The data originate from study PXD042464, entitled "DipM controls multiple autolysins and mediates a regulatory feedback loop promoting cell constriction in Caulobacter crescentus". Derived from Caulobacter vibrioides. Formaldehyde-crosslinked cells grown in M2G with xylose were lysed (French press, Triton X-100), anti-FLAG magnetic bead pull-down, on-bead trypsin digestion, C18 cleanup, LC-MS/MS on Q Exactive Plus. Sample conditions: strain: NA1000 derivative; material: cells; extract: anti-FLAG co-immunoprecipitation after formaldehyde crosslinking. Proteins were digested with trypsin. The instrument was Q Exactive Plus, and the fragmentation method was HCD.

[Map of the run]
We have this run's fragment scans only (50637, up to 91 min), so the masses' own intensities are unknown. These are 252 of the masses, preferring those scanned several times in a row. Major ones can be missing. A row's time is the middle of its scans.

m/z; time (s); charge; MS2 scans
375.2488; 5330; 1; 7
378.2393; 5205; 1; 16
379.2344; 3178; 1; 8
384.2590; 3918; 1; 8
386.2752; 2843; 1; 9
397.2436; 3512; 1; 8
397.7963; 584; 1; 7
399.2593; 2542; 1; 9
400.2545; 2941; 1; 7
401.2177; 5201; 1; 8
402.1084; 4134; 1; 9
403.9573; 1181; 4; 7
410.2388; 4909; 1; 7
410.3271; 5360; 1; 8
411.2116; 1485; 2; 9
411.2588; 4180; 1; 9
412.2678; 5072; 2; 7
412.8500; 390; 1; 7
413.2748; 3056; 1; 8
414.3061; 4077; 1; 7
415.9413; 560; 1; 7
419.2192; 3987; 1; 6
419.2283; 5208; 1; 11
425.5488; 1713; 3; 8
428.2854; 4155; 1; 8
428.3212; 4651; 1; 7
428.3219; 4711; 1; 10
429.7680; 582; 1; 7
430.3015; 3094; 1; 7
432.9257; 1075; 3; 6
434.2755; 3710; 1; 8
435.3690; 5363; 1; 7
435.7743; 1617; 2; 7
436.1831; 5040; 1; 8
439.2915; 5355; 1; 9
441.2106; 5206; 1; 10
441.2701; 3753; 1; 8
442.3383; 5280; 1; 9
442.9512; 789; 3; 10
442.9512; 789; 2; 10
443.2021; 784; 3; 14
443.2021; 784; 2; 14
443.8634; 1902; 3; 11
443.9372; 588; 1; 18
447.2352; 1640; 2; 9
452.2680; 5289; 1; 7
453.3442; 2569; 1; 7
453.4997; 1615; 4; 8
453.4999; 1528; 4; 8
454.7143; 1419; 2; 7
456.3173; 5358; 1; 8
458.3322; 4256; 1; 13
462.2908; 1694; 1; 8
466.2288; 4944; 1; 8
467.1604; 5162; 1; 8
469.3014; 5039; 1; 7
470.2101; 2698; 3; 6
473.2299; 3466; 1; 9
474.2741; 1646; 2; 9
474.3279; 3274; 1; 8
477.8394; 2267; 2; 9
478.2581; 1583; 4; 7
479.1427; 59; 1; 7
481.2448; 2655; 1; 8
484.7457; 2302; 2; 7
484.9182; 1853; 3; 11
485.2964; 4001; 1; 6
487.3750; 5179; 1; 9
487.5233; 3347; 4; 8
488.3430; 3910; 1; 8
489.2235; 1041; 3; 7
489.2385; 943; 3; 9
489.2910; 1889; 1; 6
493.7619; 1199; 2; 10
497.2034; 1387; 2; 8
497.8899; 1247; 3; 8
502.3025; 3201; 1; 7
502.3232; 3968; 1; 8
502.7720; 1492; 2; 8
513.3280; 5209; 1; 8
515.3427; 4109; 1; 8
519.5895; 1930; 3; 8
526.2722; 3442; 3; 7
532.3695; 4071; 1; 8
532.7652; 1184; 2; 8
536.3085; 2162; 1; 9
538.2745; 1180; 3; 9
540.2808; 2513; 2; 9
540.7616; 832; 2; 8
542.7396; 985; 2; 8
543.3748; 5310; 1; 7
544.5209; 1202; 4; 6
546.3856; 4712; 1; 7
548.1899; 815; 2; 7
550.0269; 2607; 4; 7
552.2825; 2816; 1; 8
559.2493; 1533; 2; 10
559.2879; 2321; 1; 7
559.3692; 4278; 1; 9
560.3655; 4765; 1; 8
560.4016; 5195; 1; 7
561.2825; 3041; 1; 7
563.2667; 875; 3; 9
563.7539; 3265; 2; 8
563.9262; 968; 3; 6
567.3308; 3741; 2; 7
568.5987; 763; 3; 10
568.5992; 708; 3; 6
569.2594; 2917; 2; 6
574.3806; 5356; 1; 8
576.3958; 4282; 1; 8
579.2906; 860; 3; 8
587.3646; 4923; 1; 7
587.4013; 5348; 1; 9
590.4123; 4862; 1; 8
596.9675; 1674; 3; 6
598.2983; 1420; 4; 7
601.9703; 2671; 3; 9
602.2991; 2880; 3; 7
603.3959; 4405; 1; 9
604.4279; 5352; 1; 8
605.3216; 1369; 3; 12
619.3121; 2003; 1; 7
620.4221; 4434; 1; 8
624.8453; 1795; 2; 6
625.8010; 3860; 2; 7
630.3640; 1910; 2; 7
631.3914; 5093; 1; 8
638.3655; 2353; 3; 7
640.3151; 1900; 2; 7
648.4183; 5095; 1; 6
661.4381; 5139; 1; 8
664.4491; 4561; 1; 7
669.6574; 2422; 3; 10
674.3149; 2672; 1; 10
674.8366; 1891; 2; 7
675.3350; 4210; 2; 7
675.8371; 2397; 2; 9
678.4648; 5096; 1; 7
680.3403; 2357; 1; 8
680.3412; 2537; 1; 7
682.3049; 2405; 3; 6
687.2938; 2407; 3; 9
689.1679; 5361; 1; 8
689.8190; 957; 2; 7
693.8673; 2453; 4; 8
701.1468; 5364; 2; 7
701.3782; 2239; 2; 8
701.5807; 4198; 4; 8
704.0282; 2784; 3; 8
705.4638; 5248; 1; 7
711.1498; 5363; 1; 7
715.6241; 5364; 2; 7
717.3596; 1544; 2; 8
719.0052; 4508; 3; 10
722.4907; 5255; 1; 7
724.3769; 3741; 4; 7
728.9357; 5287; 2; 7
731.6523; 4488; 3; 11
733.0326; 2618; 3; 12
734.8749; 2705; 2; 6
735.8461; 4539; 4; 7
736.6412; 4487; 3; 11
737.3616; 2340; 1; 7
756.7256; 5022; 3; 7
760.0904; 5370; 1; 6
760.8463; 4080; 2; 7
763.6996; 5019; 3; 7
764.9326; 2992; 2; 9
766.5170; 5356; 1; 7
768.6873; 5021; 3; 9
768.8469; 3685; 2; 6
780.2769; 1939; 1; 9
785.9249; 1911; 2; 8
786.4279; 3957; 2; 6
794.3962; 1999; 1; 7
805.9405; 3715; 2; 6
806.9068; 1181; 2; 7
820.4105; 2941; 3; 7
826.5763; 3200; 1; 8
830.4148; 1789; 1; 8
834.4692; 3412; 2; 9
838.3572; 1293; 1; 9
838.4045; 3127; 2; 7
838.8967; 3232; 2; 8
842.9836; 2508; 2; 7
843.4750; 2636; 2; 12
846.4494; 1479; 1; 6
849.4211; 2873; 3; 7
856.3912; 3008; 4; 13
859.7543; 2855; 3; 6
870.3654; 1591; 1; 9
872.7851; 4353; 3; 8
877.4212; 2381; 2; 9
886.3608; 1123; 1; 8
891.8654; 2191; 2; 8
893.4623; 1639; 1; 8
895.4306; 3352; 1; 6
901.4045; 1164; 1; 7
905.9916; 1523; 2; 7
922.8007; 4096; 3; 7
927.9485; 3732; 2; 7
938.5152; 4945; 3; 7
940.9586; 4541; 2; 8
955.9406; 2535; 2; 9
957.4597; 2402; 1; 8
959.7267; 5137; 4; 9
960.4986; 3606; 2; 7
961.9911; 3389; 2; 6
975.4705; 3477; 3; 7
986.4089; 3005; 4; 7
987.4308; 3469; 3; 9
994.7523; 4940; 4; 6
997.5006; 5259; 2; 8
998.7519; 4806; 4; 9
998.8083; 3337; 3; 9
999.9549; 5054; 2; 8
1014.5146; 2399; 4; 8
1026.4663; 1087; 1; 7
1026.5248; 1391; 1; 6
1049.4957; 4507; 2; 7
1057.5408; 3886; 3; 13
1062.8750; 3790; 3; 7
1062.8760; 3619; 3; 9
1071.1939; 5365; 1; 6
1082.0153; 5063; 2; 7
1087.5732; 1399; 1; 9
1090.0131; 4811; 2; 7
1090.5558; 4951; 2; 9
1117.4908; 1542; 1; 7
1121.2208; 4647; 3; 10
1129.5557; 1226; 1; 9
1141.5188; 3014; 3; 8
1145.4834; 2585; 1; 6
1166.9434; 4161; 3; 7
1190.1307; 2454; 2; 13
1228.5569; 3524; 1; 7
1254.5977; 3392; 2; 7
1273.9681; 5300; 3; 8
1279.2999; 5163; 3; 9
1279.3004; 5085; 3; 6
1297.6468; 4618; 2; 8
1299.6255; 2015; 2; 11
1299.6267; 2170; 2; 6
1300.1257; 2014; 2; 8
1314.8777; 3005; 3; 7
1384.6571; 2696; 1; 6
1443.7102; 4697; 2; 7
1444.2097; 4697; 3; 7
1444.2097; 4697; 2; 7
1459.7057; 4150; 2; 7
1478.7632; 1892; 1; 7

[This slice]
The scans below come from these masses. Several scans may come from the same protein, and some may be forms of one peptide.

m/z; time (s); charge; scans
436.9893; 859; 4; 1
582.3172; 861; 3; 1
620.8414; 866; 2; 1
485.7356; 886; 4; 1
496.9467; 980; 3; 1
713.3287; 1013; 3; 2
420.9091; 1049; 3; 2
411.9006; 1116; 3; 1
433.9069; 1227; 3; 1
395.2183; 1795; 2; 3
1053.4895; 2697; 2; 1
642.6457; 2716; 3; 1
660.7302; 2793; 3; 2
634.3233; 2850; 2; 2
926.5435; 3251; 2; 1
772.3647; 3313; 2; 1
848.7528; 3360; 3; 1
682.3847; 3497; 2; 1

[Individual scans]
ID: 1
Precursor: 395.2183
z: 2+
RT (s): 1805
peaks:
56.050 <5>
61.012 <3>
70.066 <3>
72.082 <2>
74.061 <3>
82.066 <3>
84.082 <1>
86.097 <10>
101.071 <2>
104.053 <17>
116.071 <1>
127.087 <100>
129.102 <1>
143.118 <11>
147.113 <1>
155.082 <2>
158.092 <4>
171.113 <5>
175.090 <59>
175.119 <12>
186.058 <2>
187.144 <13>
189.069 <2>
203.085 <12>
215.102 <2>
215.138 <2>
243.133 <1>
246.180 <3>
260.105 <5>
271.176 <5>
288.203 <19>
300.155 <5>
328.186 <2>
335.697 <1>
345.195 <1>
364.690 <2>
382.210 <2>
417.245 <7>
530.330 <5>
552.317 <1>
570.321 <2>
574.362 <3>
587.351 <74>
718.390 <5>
Match: AMGLELR
Probability: 99%
Could also be: n/a
Fragment ions:
m/z 86.097: immonium L/I
m/z 104.053: immonium M
m/z 143.118: int. GL-CO
m/z 158.092: y1-NH3
m/z 171.113: int. GL
m/z 175.090: a2
m/z 175.119: y1
m/z 189.069: int. MG
m/z 203.085: b2
m/z 215.138: int. LE-CO
m/z 243.133: int. LE
m/z 260.105: b3
m/z 271.176: y2-NH3
m/z 288.203: y2
m/z 300.155: int. GLE
m/z 417.245: y3
m/z 530.330: y4
m/z 570.321: y5-NH3
m/z 587.351: y5
m/z 718.390: y6

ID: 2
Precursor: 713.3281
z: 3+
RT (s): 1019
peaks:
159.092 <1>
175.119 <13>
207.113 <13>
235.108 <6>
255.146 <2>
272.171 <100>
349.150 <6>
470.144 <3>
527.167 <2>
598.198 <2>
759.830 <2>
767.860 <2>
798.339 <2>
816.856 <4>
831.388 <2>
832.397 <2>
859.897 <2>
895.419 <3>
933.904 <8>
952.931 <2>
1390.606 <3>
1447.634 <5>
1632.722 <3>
Match: DATVAM(ox)SPEAFAGQQAM(ox)GAPR
Probability: 60%
Could also be: another sequence or form - 40%
Fragment ions:
m/z 175.119: y1
m/z 255.146: y2-NH3
m/z 272.171: y2

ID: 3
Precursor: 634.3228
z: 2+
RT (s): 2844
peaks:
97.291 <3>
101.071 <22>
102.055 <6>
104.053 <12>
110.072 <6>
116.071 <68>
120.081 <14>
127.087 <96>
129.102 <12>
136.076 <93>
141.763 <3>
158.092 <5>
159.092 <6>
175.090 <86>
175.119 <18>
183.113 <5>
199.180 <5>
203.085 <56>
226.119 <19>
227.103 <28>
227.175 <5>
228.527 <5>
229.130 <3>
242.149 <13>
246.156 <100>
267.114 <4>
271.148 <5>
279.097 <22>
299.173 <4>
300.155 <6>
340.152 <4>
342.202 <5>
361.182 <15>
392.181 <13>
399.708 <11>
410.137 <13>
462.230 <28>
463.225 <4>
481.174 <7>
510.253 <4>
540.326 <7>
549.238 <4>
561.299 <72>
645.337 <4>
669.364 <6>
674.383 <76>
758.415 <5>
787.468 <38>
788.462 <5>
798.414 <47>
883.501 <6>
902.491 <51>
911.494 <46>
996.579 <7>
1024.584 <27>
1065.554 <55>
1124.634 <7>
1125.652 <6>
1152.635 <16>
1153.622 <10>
Match: AMYDLLVTDAR
Probability: 99%
Could also be: n/a
Fragment ions:
m/z 104.053: immonium M
m/z 136.076: immonium Y
m/z 158.092: y1-NH3
m/z 175.090: a2
m/z 175.119: y1
m/z 199.180: int. LL-CO
m/z 203.085: b2
m/z 227.175: int. LL
m/z 229.130: y2-NH3
m/z 246.156: y2
m/z 279.097: int. YD
m/z 342.202: int. DLL
m/z 361.182: y3
m/z 392.181: int. YDL
m/z 410.137: int. MYD
m/z 462.230: y4
m/z 481.174: b4
m/z 561.299: y5
m/z 674.383: y6
m/z 787.468: y7
m/z 902.491: y8
m/z 1065.554: y9
Probably mixed in: RAQALEELLQP [z=2] - y1 116.071, b5 540.326, b6 669.364, b7 798.414, b8 911.494, b9 1024.584, b10 1152.635

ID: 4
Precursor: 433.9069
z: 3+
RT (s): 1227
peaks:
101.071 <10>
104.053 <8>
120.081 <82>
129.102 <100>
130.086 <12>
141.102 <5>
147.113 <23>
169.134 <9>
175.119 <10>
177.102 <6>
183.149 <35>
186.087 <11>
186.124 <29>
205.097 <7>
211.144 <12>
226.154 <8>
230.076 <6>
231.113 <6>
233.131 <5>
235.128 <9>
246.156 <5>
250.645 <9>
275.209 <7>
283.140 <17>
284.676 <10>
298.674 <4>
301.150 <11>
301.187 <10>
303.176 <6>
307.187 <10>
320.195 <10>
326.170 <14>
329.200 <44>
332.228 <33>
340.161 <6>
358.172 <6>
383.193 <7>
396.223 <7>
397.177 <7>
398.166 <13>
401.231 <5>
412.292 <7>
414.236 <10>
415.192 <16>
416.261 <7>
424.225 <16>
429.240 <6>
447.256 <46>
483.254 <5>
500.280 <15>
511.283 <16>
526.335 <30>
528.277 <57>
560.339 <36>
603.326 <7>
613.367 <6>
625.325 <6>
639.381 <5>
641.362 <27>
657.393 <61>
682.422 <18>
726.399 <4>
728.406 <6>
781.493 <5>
Match: FGQADVGVPKGPK
Probability: 99%
Could also be: n/a
Fragment ions:
m/z 101.071: immonium Q
m/z 120.081: immonium F
m/z 129.102: y1-H2O
m/z 130.086: y1-NH3
m/z 147.113: y1
m/z 177.102: a2
m/z 205.097: b2
m/z 226.154: y2-H2O
m/z 301.187: y3
m/z 526.335: y5
m/z 682.422: y7
m/z 781.493: y8

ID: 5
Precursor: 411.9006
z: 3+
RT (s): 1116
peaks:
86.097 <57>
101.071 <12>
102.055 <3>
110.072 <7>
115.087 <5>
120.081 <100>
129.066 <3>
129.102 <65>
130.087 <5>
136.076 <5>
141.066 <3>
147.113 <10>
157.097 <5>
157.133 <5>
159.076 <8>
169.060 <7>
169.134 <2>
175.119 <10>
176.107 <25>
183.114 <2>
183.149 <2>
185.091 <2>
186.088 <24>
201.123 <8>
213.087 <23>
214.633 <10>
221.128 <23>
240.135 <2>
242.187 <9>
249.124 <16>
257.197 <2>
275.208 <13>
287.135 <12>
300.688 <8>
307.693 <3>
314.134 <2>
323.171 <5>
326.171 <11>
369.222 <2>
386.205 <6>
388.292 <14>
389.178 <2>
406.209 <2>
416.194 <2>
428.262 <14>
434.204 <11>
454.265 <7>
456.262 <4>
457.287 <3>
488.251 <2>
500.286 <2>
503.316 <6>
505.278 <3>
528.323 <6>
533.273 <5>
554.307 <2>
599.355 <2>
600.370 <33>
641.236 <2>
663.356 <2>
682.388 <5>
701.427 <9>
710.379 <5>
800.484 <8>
Match: FTGQVTPDIKK
Probability: 99%
Could also be: n/a
Fragment ions:
m/z 86.097: immonium L/I
m/z 101.071: immonium Q
m/z 120.081: immonium F
m/z 129.102: y1-H2O
m/z 130.087: y1-NH3
m/z 141.066: int. TG-H2O
m/z 147.113: y1
m/z 159.076: int. TG
m/z 183.114: int. VT-H2O
m/z 185.091: int. PD-CO
m/z 186.088: int. GQ
m/z 201.123: int. VT
m/z 213.087: int. PD
m/z 221.128: a2
m/z 242.187: int. IK
m/z 249.124: b2
m/z 257.197: y2-H2O
m/z 275.208: y2
m/z 287.135: int. TGQ
m/z 300.688: y5^2
m/z 314.134: int. TPD
m/z 326.171: int. PDI
m/z 386.205: int. TGQV
m/z 388.292: y3
m/z 406.209: a4
m/z 416.194: b4-H2O
m/z 434.204: b4
m/z 454.265: int. PDIK
m/z 456.262: y8-NH3^2
m/z 503.316: y4
m/z 505.278: a5
m/z 533.273: b5
m/z 600.370: y5
m/z 701.427: y6
m/z 800.484: y7

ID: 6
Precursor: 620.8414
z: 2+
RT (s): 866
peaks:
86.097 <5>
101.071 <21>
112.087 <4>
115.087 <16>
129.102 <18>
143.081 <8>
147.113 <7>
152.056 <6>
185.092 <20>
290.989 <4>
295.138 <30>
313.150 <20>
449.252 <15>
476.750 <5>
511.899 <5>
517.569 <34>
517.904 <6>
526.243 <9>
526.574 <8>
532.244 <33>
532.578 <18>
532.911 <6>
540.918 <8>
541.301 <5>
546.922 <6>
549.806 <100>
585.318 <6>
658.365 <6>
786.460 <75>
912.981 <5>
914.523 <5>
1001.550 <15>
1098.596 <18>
Match: AAPSQPARPAFK
Probability: 99%
Could also be: n/a
Fragment ions:
m/z 101.071: immonium Q
m/z 112.087: immonium R-NH3
m/z 115.087: a2
m/z 129.102: y1-H2O
m/z 143.081: b2
m/z 147.113: y1
m/z 185.092: int. PS
m/z 295.138: int. PSQ-H2O
m/z 313.150: int. PSQ
m/z 449.252: y8-NH3^2
m/z 549.806: y10^2
m/z 585.318: y11^2
m/z 786.460: y7
m/z 914.523: y8
m/z 1001.550: y9
m/z 1098.596: y10

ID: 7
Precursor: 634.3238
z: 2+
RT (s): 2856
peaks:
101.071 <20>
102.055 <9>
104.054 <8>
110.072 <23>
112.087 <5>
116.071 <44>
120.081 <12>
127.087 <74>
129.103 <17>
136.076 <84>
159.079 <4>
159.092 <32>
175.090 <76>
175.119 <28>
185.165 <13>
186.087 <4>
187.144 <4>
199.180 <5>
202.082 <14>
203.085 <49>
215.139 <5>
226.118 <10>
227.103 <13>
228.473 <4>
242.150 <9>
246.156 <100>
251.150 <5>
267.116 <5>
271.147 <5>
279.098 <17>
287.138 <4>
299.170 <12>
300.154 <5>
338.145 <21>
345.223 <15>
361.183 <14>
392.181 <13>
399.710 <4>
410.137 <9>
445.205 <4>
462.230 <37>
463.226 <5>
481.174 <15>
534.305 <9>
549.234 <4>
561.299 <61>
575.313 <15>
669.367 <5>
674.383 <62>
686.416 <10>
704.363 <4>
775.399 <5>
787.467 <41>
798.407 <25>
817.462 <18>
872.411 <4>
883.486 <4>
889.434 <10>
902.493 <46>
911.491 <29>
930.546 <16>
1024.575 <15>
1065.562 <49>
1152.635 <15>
The same precursor as scan 3 and at about the same time. Recurring here: scan 3's y2, y3, y4, y5, y6, y7, y8 and y9.
Match: AMYDLLVTDAR
Probability: 99%
Could also be: n/a
Fragment ions:
m/z 104.054: immonium M
m/z 112.087: immonium R-NH3
m/z 136.076: immonium Y
m/z 175.090: a2
m/z 175.119: y1
m/z 203.085: b2
m/z 246.156: y2
m/z 279.098: int. YD
m/z 361.183: y3
m/z 392.181: int. YDL
m/z 410.137: int. MYD
m/z 445.205: y4-NH3
m/z 462.230: y4
m/z 481.174: b4
m/z 561.299: y5
m/z 674.383: y6
m/z 787.467: y7
m/z 902.493: y8
m/z 1065.562: y9
Probably mixed in: RAQALEELLQP [z=2] - y1 116.071, b6 669.367, b7 798.407, b8 911.491, b9 1024.575, b10 1152.635

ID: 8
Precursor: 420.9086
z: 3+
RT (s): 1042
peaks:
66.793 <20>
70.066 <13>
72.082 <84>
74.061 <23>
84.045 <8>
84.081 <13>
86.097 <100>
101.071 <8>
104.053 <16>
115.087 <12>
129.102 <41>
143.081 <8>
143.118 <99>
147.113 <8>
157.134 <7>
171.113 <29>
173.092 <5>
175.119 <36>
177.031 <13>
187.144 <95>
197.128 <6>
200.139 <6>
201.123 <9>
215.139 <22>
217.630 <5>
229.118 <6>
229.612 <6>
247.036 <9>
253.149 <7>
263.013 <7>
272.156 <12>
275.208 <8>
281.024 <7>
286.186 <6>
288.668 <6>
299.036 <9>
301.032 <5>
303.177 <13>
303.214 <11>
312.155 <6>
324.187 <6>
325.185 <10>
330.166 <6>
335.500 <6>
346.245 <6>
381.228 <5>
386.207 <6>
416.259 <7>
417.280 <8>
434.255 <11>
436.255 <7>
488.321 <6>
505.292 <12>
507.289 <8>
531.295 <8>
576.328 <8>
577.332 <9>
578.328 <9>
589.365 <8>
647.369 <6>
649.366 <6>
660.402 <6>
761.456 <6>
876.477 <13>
Match: AVTLDTATAAAKK
Probability: 99%
Could also be: n/a
Fragment ions:
m/z 72.082: immonium V
m/z 74.061: y1^2
m/z 84.081: immonium K-NH3
m/z 86.097: immonium L/I
m/z 115.087: int. AA-CO
m/z 129.102: y1-H2O
m/z 143.081: int. AA
m/z 143.118: a2
m/z 147.113: y1
m/z 171.113: b2
m/z 173.092: int. TA
m/z 187.144: int. TL-CO
m/z 197.128: int. TL-H2O
m/z 200.139: int. AK
m/z 201.123: int. VT
m/z 215.139: int. TL
m/z 229.118: int. LD
m/z 272.156: b3
m/z 275.208: y2
m/z 286.186: y6-H2O^2
m/z 312.155: int. TLD-H2O
m/z 330.166: int. TLD
m/z 346.245: y3
m/z 381.228: y8^2
m/z 417.280: y4
m/z 488.321: y5
m/z 589.365: y6
m/z 660.402: y7
m/z 761.456: y8
m/z 876.477: y9

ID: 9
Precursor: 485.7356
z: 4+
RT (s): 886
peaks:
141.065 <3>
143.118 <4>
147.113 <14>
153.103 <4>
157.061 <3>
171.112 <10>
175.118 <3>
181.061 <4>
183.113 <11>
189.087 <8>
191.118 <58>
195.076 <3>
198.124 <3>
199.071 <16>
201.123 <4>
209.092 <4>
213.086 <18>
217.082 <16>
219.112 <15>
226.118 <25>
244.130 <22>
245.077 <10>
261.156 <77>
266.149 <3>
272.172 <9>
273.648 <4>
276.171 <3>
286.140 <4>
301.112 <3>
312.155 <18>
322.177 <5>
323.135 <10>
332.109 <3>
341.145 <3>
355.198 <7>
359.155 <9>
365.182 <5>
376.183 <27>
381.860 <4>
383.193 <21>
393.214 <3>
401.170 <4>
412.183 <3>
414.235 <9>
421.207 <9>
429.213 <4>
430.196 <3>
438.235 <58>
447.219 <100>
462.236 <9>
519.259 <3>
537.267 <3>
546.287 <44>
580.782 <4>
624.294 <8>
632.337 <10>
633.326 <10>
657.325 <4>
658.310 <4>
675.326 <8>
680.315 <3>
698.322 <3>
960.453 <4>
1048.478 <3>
Match: AFKDGLKDESSSEVADNK
Probability: 99%
Could also be: n/a
Fragment ions:
m/z 143.118: int. GL-CO
m/z 147.113: y1
m/z 171.112: int. GL
m/z 189.087: int. ES-CO
m/z 191.118: a2
m/z 199.071: int. ES-H2O
m/z 217.082: int. ES
m/z 219.112: b2
m/z 244.130: y2-NH3
m/z 245.077: int. DE
m/z 261.156: y2
m/z 273.648: y5^2
m/z 276.171: int. FK
m/z 286.140: int. DGL
m/z 301.112: int. ADN
m/z 332.109: int. DES
m/z 359.155: y3-NH3
m/z 376.183: y3
m/z 414.235: int. KDGL
m/z 429.213: y4-H2O
m/z 430.196: y4-NH3
m/z 438.235: b8^2
m/z 447.219: y4
m/z 462.236: b4
m/z 519.259: b5
m/z 537.267: b10-H2O^2
m/z 546.287: y5
m/z 580.782: b11-H2O^2
m/z 624.294: b12-H2O^2
m/z 632.337: b6
m/z 657.325: y6-H2O
m/z 675.326: y6

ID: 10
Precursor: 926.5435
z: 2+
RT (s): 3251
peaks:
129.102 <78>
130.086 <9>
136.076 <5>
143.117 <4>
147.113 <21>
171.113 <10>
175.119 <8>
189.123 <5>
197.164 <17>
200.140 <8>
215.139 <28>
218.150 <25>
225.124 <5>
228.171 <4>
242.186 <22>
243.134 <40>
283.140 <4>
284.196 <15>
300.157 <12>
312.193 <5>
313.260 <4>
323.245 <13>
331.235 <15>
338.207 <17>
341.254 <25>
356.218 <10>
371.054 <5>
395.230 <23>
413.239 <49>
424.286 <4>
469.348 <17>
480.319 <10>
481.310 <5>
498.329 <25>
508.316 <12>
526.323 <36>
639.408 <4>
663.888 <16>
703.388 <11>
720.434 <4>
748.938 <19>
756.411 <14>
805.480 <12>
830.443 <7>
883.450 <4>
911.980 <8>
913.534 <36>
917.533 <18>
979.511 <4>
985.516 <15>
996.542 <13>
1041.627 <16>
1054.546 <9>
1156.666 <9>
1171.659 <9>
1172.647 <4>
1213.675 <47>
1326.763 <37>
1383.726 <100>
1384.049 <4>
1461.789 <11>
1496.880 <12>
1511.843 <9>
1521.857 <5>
Match: ELLGIIGDKPITAAELAK
Probability: 99%
Could also be: n/a
Fragment ions:
m/z 129.102: y1-H2O
m/z 130.086: y1-NH3
m/z 143.117: int. LG-CO
m/z 147.113: y1
m/z 171.113: int. LG
m/z 200.140: y2-H2O
m/z 215.139: a2
m/z 218.150: y2
m/z 225.124: b2-H2O
m/z 243.134: b2
m/z 284.196: int. LLG
m/z 312.193: int. PIT
m/z 331.235: y3
m/z 338.207: b3-H2O
m/z 356.218: b3
m/z 395.230: b4-H2O
m/z 413.239: b4
m/z 498.329: a5
m/z 508.316: b5-H2O
m/z 526.323: b5
m/z 639.408: b6
m/z 663.888: y13^2
m/z 720.434: y14^2
m/z 748.938: y15^2
m/z 805.480: y16^2
m/z 913.534: y9
m/z 917.533: precursor-H2O^2
m/z 1041.627: y10
m/z 1156.666: y11
m/z 1213.675: y12
m/z 1326.763: y13
m/z 1496.880: y15
m/z 1521.857: b15

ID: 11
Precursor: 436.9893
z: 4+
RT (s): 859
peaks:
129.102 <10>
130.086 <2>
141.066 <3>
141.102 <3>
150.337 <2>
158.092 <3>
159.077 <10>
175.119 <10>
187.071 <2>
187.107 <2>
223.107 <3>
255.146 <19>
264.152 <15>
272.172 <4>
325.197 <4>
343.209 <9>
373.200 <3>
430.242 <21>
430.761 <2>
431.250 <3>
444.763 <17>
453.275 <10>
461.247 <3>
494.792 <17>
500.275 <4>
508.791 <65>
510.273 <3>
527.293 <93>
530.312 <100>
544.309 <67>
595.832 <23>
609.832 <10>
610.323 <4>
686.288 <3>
Match: APRPARPAAQAMPSAPR
Probability: 99%
Could also be: n/a
Fragment ions:
m/z 141.066: int. SA-H2O
m/z 141.102: a2
m/z 158.092: y1-NH3
m/z 159.077: int. SA
m/z 175.119: y1
m/z 255.146: y2-NH3
m/z 264.152: y5^2
m/z 272.172: y2
m/z 325.197: b3
m/z 343.209: y3
m/z 430.242: y4
m/z 444.763: b9^2
m/z 500.275: b10-NH3^2
m/z 508.791: b10^2
m/z 510.273: y5-NH3
m/z 527.293: y5
m/z 544.309: b11^2
m/z 609.832: b12^2

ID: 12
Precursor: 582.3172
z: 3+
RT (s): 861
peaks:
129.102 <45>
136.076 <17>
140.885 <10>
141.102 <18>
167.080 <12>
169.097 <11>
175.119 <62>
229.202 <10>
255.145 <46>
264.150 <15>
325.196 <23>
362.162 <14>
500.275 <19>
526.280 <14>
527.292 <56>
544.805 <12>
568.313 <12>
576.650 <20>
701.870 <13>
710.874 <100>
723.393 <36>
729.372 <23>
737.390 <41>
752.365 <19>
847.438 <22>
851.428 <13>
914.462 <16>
The same neutral mass as scan 11, at another charge and at about the same time. Shared peaks include scan 11's b3, y1, y5 and y5^2.
Match: APRPARPAAQAMPSAPR
Probability: 90%
Could also be: n/a
Fragment ions:
m/z 141.102: a2
m/z 169.097: b2
m/z 175.119: y1
m/z 255.145: y2-NH3
m/z 264.150: y5^2
m/z 325.196: b3
m/z 500.275: b10-NH3^2
m/z 527.292: y5
m/z 701.870: b14^2
m/z 710.874: y14^2
m/z 729.372: y7
m/z 737.390: b15^2

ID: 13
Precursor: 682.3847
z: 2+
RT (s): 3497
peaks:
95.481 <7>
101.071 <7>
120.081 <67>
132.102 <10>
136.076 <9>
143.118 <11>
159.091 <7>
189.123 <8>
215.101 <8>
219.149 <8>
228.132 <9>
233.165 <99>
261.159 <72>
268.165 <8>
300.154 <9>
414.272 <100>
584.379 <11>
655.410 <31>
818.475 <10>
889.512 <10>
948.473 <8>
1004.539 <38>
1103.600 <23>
Match: LFVDAYAGLPGLK
Probability: 99%
Could also be: n/a
Fragment ions:
m/z 120.081: immonium F
m/z 136.076: immonium Y
m/z 215.101: int. VD
m/z 233.165: a2
m/z 261.159: b2
m/z 268.165: int. GLP
m/z 414.272: y4
m/z 584.379: y6
m/z 655.410: y7
m/z 818.475: y8
m/z 889.512: y9
m/z 1004.539: y10
m/z 1103.600: y11

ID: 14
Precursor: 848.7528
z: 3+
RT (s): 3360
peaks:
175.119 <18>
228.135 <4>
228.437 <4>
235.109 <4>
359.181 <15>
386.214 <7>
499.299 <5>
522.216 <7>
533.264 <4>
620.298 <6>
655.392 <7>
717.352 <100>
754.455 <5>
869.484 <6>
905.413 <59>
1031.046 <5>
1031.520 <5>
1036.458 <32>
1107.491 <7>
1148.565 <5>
Match: VKAPTTLLYAYDTAMGMPSTAADR
Probability: 90%
Could also be: n/a
Fragment ions:
m/z 175.119: y1
m/z 235.109: int. YA
m/z 359.181: y7^2
m/z 533.264: y5
m/z 620.298: y6
m/z 717.352: y7
m/z 905.413: y9
m/z 1036.458: y10
m/z 1107.491: y11

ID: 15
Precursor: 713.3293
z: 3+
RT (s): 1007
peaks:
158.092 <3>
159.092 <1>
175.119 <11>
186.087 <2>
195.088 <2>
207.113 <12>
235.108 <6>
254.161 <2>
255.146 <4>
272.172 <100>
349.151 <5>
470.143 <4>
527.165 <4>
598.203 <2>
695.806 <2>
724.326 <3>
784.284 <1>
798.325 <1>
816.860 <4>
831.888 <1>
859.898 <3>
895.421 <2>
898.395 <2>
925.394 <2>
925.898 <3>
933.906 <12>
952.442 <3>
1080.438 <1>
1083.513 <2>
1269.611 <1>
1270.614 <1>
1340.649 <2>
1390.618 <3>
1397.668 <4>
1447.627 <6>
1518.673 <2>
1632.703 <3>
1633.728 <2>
Match: DATVAM(ox)SPEAFAGQQAM(ox)GAPR
Probability: 55%
Could also be: HPTWRHTTC(cam)PSC(cam)GGKAER - 15%; another sequence or form - 30%
Fragment ions for the first candidate:
m/z 158.092: y1-NH3
m/z 175.119: y1
m/z 186.087: int. GQ
m/z 254.161: y2-H2O
m/z 255.146: y2-NH3
m/z 272.172: y2
m/z 831.888: y16-H2O^2

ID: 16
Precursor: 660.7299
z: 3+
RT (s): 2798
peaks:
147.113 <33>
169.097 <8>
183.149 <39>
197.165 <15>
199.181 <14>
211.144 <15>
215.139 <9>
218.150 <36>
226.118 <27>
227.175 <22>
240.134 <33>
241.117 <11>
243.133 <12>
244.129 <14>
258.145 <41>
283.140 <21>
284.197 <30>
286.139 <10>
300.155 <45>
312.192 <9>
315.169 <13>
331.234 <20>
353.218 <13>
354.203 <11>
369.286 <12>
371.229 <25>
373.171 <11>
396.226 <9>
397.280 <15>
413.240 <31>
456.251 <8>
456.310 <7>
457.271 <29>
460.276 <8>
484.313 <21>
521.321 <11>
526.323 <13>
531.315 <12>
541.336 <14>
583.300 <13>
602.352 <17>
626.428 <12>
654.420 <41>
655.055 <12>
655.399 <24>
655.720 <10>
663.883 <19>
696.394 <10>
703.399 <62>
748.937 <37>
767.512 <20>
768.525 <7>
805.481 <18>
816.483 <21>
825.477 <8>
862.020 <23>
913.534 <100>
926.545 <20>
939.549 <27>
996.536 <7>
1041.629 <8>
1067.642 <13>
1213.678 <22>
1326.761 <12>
Against scan 10, the neutral mass is about 128.10 Da heavier. The peaks in common include that scan's y3, y9, y10, y12, y13, y13^2, y15^2 and y16^2. Shifted by that mass: that scan's b2 to 371.229 (b3 here), b3 to 484.313 (b4 here), b4 to 541.336 (b5 here), b5 to 654.420 (b6 here).
Match: KELLGIIGDKPITAAELAK
Probability: 99%
Could also be: n/a
Fragment ions:
m/z 147.113: y1
m/z 183.149: int. PI-CO
m/z 199.181: int. LL-CO
m/z 211.144: int. PI
m/z 215.139: int. IT
m/z 218.150: y2
m/z 227.175: int. LL
m/z 240.134: b2-H2O
m/z 241.117: b2-NH3
m/z 243.133: int. EL
m/z 244.129: int. DK
m/z 258.145: b2
m/z 284.197: int. LLG
m/z 286.139: int. IGD
m/z 312.192: int. PIT
m/z 331.234: y3
m/z 353.218: b3-H2O
m/z 354.203: b3-NH3
m/z 371.229: b3
m/z 373.171: int. TAAE
m/z 397.280: int. LLGI
m/z 413.240: int. ELLG
m/z 457.271: y9^2
m/z 460.276: y4
m/z 484.313: b4
m/z 521.321: y10^2
m/z 531.315: y5
m/z 541.336: b5
m/z 602.352: y6
m/z 654.420: b6
m/z 655.055: precursor-NH3^3
m/z 663.883: y13^2
m/z 703.399: y7
m/z 748.937: y15^2
m/z 805.481: y16^2
m/z 816.483: y8
m/z 825.477: b16^2
m/z 862.020: y17^2
m/z 913.534: y9
m/z 926.545: y18^2
m/z 939.549: b9
m/z 1041.629: y10
m/z 1067.642: b10
m/z 1213.678: y12
m/z 1326.761: y13

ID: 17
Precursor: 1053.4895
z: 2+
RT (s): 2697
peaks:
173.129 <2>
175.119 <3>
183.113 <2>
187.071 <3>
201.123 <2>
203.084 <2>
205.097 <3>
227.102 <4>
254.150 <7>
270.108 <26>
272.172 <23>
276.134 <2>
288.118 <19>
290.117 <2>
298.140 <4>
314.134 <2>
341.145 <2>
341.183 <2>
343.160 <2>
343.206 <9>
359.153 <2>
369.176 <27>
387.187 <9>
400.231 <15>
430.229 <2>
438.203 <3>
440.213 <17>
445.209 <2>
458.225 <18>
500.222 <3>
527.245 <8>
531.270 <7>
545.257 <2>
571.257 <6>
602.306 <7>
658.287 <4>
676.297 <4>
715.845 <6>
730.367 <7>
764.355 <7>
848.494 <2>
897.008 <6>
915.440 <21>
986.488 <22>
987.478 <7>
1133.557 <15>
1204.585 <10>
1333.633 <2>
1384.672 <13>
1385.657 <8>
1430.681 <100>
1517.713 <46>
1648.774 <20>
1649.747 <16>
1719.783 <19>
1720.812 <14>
Match: DATVAMSPEAFAGQQAMGAPR
Probability: 99%
Could also be: n/a
Fragment ions:
m/z 173.129: int. TV-CO
m/z 175.119: y1
m/z 183.113: int. TV-H2O
m/z 187.071: b2
m/z 201.123: int. TV
m/z 203.084: int. AM
m/z 227.102: int. PE
m/z 270.108: b3-H2O
m/z 272.172: y2
m/z 276.134: int. FAG
m/z 288.118: b3
m/z 290.117: int. AMS
m/z 298.140: int. PEA
m/z 314.134: int. SPE
m/z 343.206: y3
m/z 369.176: b4-H2O
m/z 387.187: b4
m/z 400.231: y4
m/z 430.229: a5
m/z 440.213: b5-H2O
m/z 445.209: int. PEAF
m/z 458.225: b5
m/z 531.270: y5
m/z 571.257: b6-H2O
m/z 602.306: y6
m/z 658.287: b7-H2O
m/z 676.297: b7
m/z 715.845: y14^2
m/z 730.367: y7
m/z 915.440: y9
m/z 986.488: y10
m/z 987.478: y20-NH3^2
m/z 1133.557: y11
m/z 1204.585: y12
m/z 1333.633: y13
m/z 1430.681: y14
m/z 1517.713: y15
m/z 1648.774: y16
m/z 1719.783: y17

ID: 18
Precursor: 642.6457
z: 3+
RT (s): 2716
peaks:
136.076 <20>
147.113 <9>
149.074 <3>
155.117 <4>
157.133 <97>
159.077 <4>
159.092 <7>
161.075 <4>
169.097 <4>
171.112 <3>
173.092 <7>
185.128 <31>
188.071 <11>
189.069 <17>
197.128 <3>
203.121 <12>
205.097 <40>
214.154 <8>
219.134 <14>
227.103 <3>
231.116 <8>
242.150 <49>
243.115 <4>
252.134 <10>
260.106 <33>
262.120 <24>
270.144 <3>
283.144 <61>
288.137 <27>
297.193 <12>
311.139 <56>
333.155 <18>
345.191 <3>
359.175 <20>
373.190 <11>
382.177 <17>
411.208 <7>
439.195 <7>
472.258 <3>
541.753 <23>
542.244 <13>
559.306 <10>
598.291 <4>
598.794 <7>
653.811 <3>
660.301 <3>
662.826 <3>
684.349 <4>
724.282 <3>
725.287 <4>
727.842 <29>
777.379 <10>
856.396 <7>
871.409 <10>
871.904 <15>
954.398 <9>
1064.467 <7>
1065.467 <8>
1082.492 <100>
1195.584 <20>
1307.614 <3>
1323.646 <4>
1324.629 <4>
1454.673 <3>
Match: ALGMVMQLPEGDRYSMK
Probability: 99%
Could also be: n/a
Fragment ions:
m/z 136.076: immonium Y
m/z 147.113: y1
m/z 157.133: a2
m/z 161.075: int. GM-CO
m/z 171.112: int. LG
m/z 185.128: b2
m/z 189.069: int. GM
m/z 203.121: int. MV-CO
m/z 214.154: a3
m/z 227.103: int. PE
m/z 231.116: int. MV
m/z 242.150: b3
m/z 260.106: int. MQ
m/z 288.137: int. GMV
m/z 359.175: int. VMQ
m/z 373.190: b4
m/z 472.258: b5
m/z 541.753: y9^2
m/z 598.291: y10^2
m/z 653.811: y11-NH3^2
m/z 684.349: y5
m/z 727.842: y12^2
m/z 777.379: y13^2
m/z 856.396: y7
m/z 871.409: y15^2
m/z 871.904: y15^2 M+1
m/z 1065.467: y9-NH3
m/z 1082.492: y9
m/z 1195.584: y10
m/z 1323.646: y11
m/z 1454.673: y12

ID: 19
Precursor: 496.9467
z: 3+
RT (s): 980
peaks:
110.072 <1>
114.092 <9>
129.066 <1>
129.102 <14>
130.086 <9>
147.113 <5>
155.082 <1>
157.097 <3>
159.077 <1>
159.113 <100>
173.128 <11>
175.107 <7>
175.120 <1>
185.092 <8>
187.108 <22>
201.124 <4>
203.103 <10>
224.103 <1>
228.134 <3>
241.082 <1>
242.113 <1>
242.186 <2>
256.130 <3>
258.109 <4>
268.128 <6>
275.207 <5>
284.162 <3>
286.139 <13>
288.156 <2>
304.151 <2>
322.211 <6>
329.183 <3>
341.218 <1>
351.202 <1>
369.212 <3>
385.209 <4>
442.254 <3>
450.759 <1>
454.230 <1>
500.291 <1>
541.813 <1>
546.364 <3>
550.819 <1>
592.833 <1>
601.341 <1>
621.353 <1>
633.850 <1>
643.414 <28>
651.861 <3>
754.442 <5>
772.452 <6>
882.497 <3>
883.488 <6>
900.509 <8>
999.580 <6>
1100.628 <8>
Match: SVTTTVQEPGTIKK
Probability: 99%
Could also be: n/a
Fragment ions:
m/z 129.102: y1-H2O
m/z 130.086: y1-NH3
m/z 147.113: y1
m/z 155.082: int. PG
m/z 159.077: int. GT
m/z 159.113: a2
m/z 173.128: int. VT-CO
m/z 175.107: int. TT-CO
m/z 185.092: int. TT-H2O
m/z 187.108: b2
m/z 201.124: int. VT
m/z 203.103: int. TT
m/z 228.134: int. VQ
m/z 242.186: int. IK
m/z 256.130: int. PGT
m/z 258.109: int. QE
m/z 275.207: y2
m/z 286.139: int. TTT-H2O
m/z 288.156: b3
m/z 304.151: int. TTT
m/z 322.211: y6^2
m/z 329.183: int. TVQ
m/z 369.212: int. PGTI
m/z 450.759: y8^2
m/z 454.230: int. VQEP
m/z 500.291: y9^2
m/z 541.813: y10-H2O^2
m/z 546.364: y5
m/z 550.819: y10^2
m/z 592.833: y11-NH3^2
m/z 601.341: y11^2
m/z 643.414: y6
m/z 651.861: y12^2
m/z 754.442: y7-H2O
m/z 772.452: y7
m/z 882.497: y8-H2O
m/z 883.488: y8-NH3
m/z 900.509: y8
m/z 999.580: y9
m/z 1100.628: y10

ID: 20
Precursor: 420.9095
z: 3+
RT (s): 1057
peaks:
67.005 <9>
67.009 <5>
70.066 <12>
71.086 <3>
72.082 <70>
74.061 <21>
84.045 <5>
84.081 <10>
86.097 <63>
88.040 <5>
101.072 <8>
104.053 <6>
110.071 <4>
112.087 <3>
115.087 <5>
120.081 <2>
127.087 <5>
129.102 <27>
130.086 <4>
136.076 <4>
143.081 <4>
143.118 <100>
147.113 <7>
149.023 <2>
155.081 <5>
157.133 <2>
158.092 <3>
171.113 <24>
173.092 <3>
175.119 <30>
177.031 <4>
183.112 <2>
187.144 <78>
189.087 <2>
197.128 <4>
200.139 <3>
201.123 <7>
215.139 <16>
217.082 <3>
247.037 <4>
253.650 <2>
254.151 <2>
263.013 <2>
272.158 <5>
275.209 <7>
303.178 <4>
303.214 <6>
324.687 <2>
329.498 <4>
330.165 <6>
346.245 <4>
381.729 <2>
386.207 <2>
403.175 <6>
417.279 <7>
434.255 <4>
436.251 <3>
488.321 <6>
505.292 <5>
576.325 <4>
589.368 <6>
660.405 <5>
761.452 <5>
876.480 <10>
Same precursor as scan 8 and at about the same time. Shared peaks include scan 8's y2, y3, y4, y5, y6, y7, y8 and y9.
Match: AVTLDTATAAAKK
Probability: 99%
Could also be: n/a
Fragment ions:
m/z 72.082: immonium V
m/z 74.061: y1^2
m/z 84.081: immonium K-NH3
m/z 86.097: immonium L/I
m/z 88.040: immonium D
m/z 115.087: int. AA-CO
m/z 129.102: y1-H2O
m/z 130.086: y1-NH3
m/z 143.081: int. AA
m/z 143.118: a2
m/z 147.113: y1
m/z 155.081: int. TA-H2O
m/z 171.113: b2
m/z 173.092: int. TA
m/z 183.112: int. VT-H2O
m/z 187.144: int. TL-CO
m/z 189.087: int. DT-CO
m/z 197.128: int. TL-H2O
m/z 200.139: int. AK
m/z 201.123: int. VT
m/z 215.139: int. TL
m/z 217.082: int. DT
m/z 254.151: b3-H2O
m/z 272.158: b3
m/z 275.209: y2
m/z 330.165: int. TLD
m/z 346.245: y3
m/z 417.279: y4
m/z 488.321: y5
m/z 589.368: y6
m/z 660.405: y7
m/z 761.452: y8
m/z 876.480: y9

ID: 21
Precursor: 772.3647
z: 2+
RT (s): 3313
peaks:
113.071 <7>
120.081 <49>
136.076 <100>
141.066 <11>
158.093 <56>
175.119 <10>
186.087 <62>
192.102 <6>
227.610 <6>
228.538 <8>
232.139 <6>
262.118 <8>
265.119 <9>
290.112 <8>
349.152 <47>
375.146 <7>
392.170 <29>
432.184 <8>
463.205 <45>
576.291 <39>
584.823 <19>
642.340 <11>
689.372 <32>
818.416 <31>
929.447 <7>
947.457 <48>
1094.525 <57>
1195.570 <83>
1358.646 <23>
Match: NAYTFEELLAC(cam)GR
Probability: 99%
Could also be: n/a
Fragment ions:
m/z 120.081: immonium F
m/z 136.076: immonium Y
m/z 158.093: a2
m/z 175.119: y1
m/z 186.087: b2
m/z 232.139: y2
m/z 265.119: int. YT
m/z 349.152: b3
m/z 375.146: y3-NH3
m/z 392.170: y3
m/z 432.184: b4-H2O
m/z 463.205: y4
m/z 576.291: y5
m/z 689.372: y6
m/z 818.416: y7
m/z 929.447: y8-H2O
m/z 947.457: y8
m/z 1094.525: y9
m/z 1195.570: y10
m/z 1358.646: y11

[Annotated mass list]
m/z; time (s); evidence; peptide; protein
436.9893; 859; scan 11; APRPARPAAQAMPSAPR; gcrA
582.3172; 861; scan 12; APRPARPAAQAMPSAPR; gcrA
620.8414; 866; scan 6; AAPSQPARPAFK; gcrA
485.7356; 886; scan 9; AFKDGLKDESSSEVADNK; tatA
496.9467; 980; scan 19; SVTTTVQEPGTIKK; fliF
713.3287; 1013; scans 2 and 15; DATVAM(ox)SPEAFAGQQAM(ox)GAPR (uncertain); Alpha/beta hydrolase family protein (A0A0H3CAD2), if the peptide is right
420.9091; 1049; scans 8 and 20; AVTLDTATAAAKK; M16 family peptidase (A0A0H3CB39)
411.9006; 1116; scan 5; FTGQVTPDIKK; fabA
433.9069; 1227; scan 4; FGQADVGVPKGPK; Membrane lipoprotein (A0A0H3CAD4)
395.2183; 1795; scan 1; AMGLELR; M16 family peptidase (A0A0H3CB39)
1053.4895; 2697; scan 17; DATVAMSPEAFAGQQAMGAPR; Alpha/beta hydrolase family protein (A0A0H3CAD2)
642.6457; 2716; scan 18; ALGMVMQLPEGDRYSMK; ftsH
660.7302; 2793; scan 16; KELLGIIGDKPITAAELAK; M16 family peptidase (A0A0H3CB39)
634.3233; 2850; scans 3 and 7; AMYDLLVTDAR; Alpha/beta hydrolase family protein (A0A0H3CAD2)
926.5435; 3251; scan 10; ELLGIIGDKPITAAELAK; M16 family peptidase (A0A0H3CB39)
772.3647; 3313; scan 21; NAYTFEELLAC(cam)GR; fabA
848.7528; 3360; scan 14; VKAPTTLLYAYDTAMGMPSTAADR; Alpha/beta hydrolase family protein (A0A0H3CAD2)
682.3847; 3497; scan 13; LFVDAYAGLPGLK; Alpha/beta hydrolase family protein (A0A0H3CAD2)

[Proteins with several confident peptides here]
- Scans 1, 8, 10, 16 and 20: 4 peptides of M16 family peptidase (CCNA_02661, A0A0H3CB39). These scans cover residues 820-838, 883-895 and 919-925 of its 935 residues.
- Scans 3, 7, 13, 14 and 17: 4 peptides of Alpha/beta hydrolase family protein (CCNA_02313, A0A0H3CAD2). These scans cover residues 186-206, 232-242 and 248-284 of its 312 residues. Scans 2 and 15 may belong here too.
- Scans 5 and 21: 2 peptides of 3-hydroxydecanoyl-[acyl-carrier-protein] dehydratase (fabA, B8GVZ8). These scans cover residues 4-16 and 112-122 of its 170 residues.
- Scans 6, 11 and 12: 2 peptides of Cell cycle regulatory protein GcrA (gcrA, A0A0H3C9J4). These scans cover residues 49-77 of its 173 residues.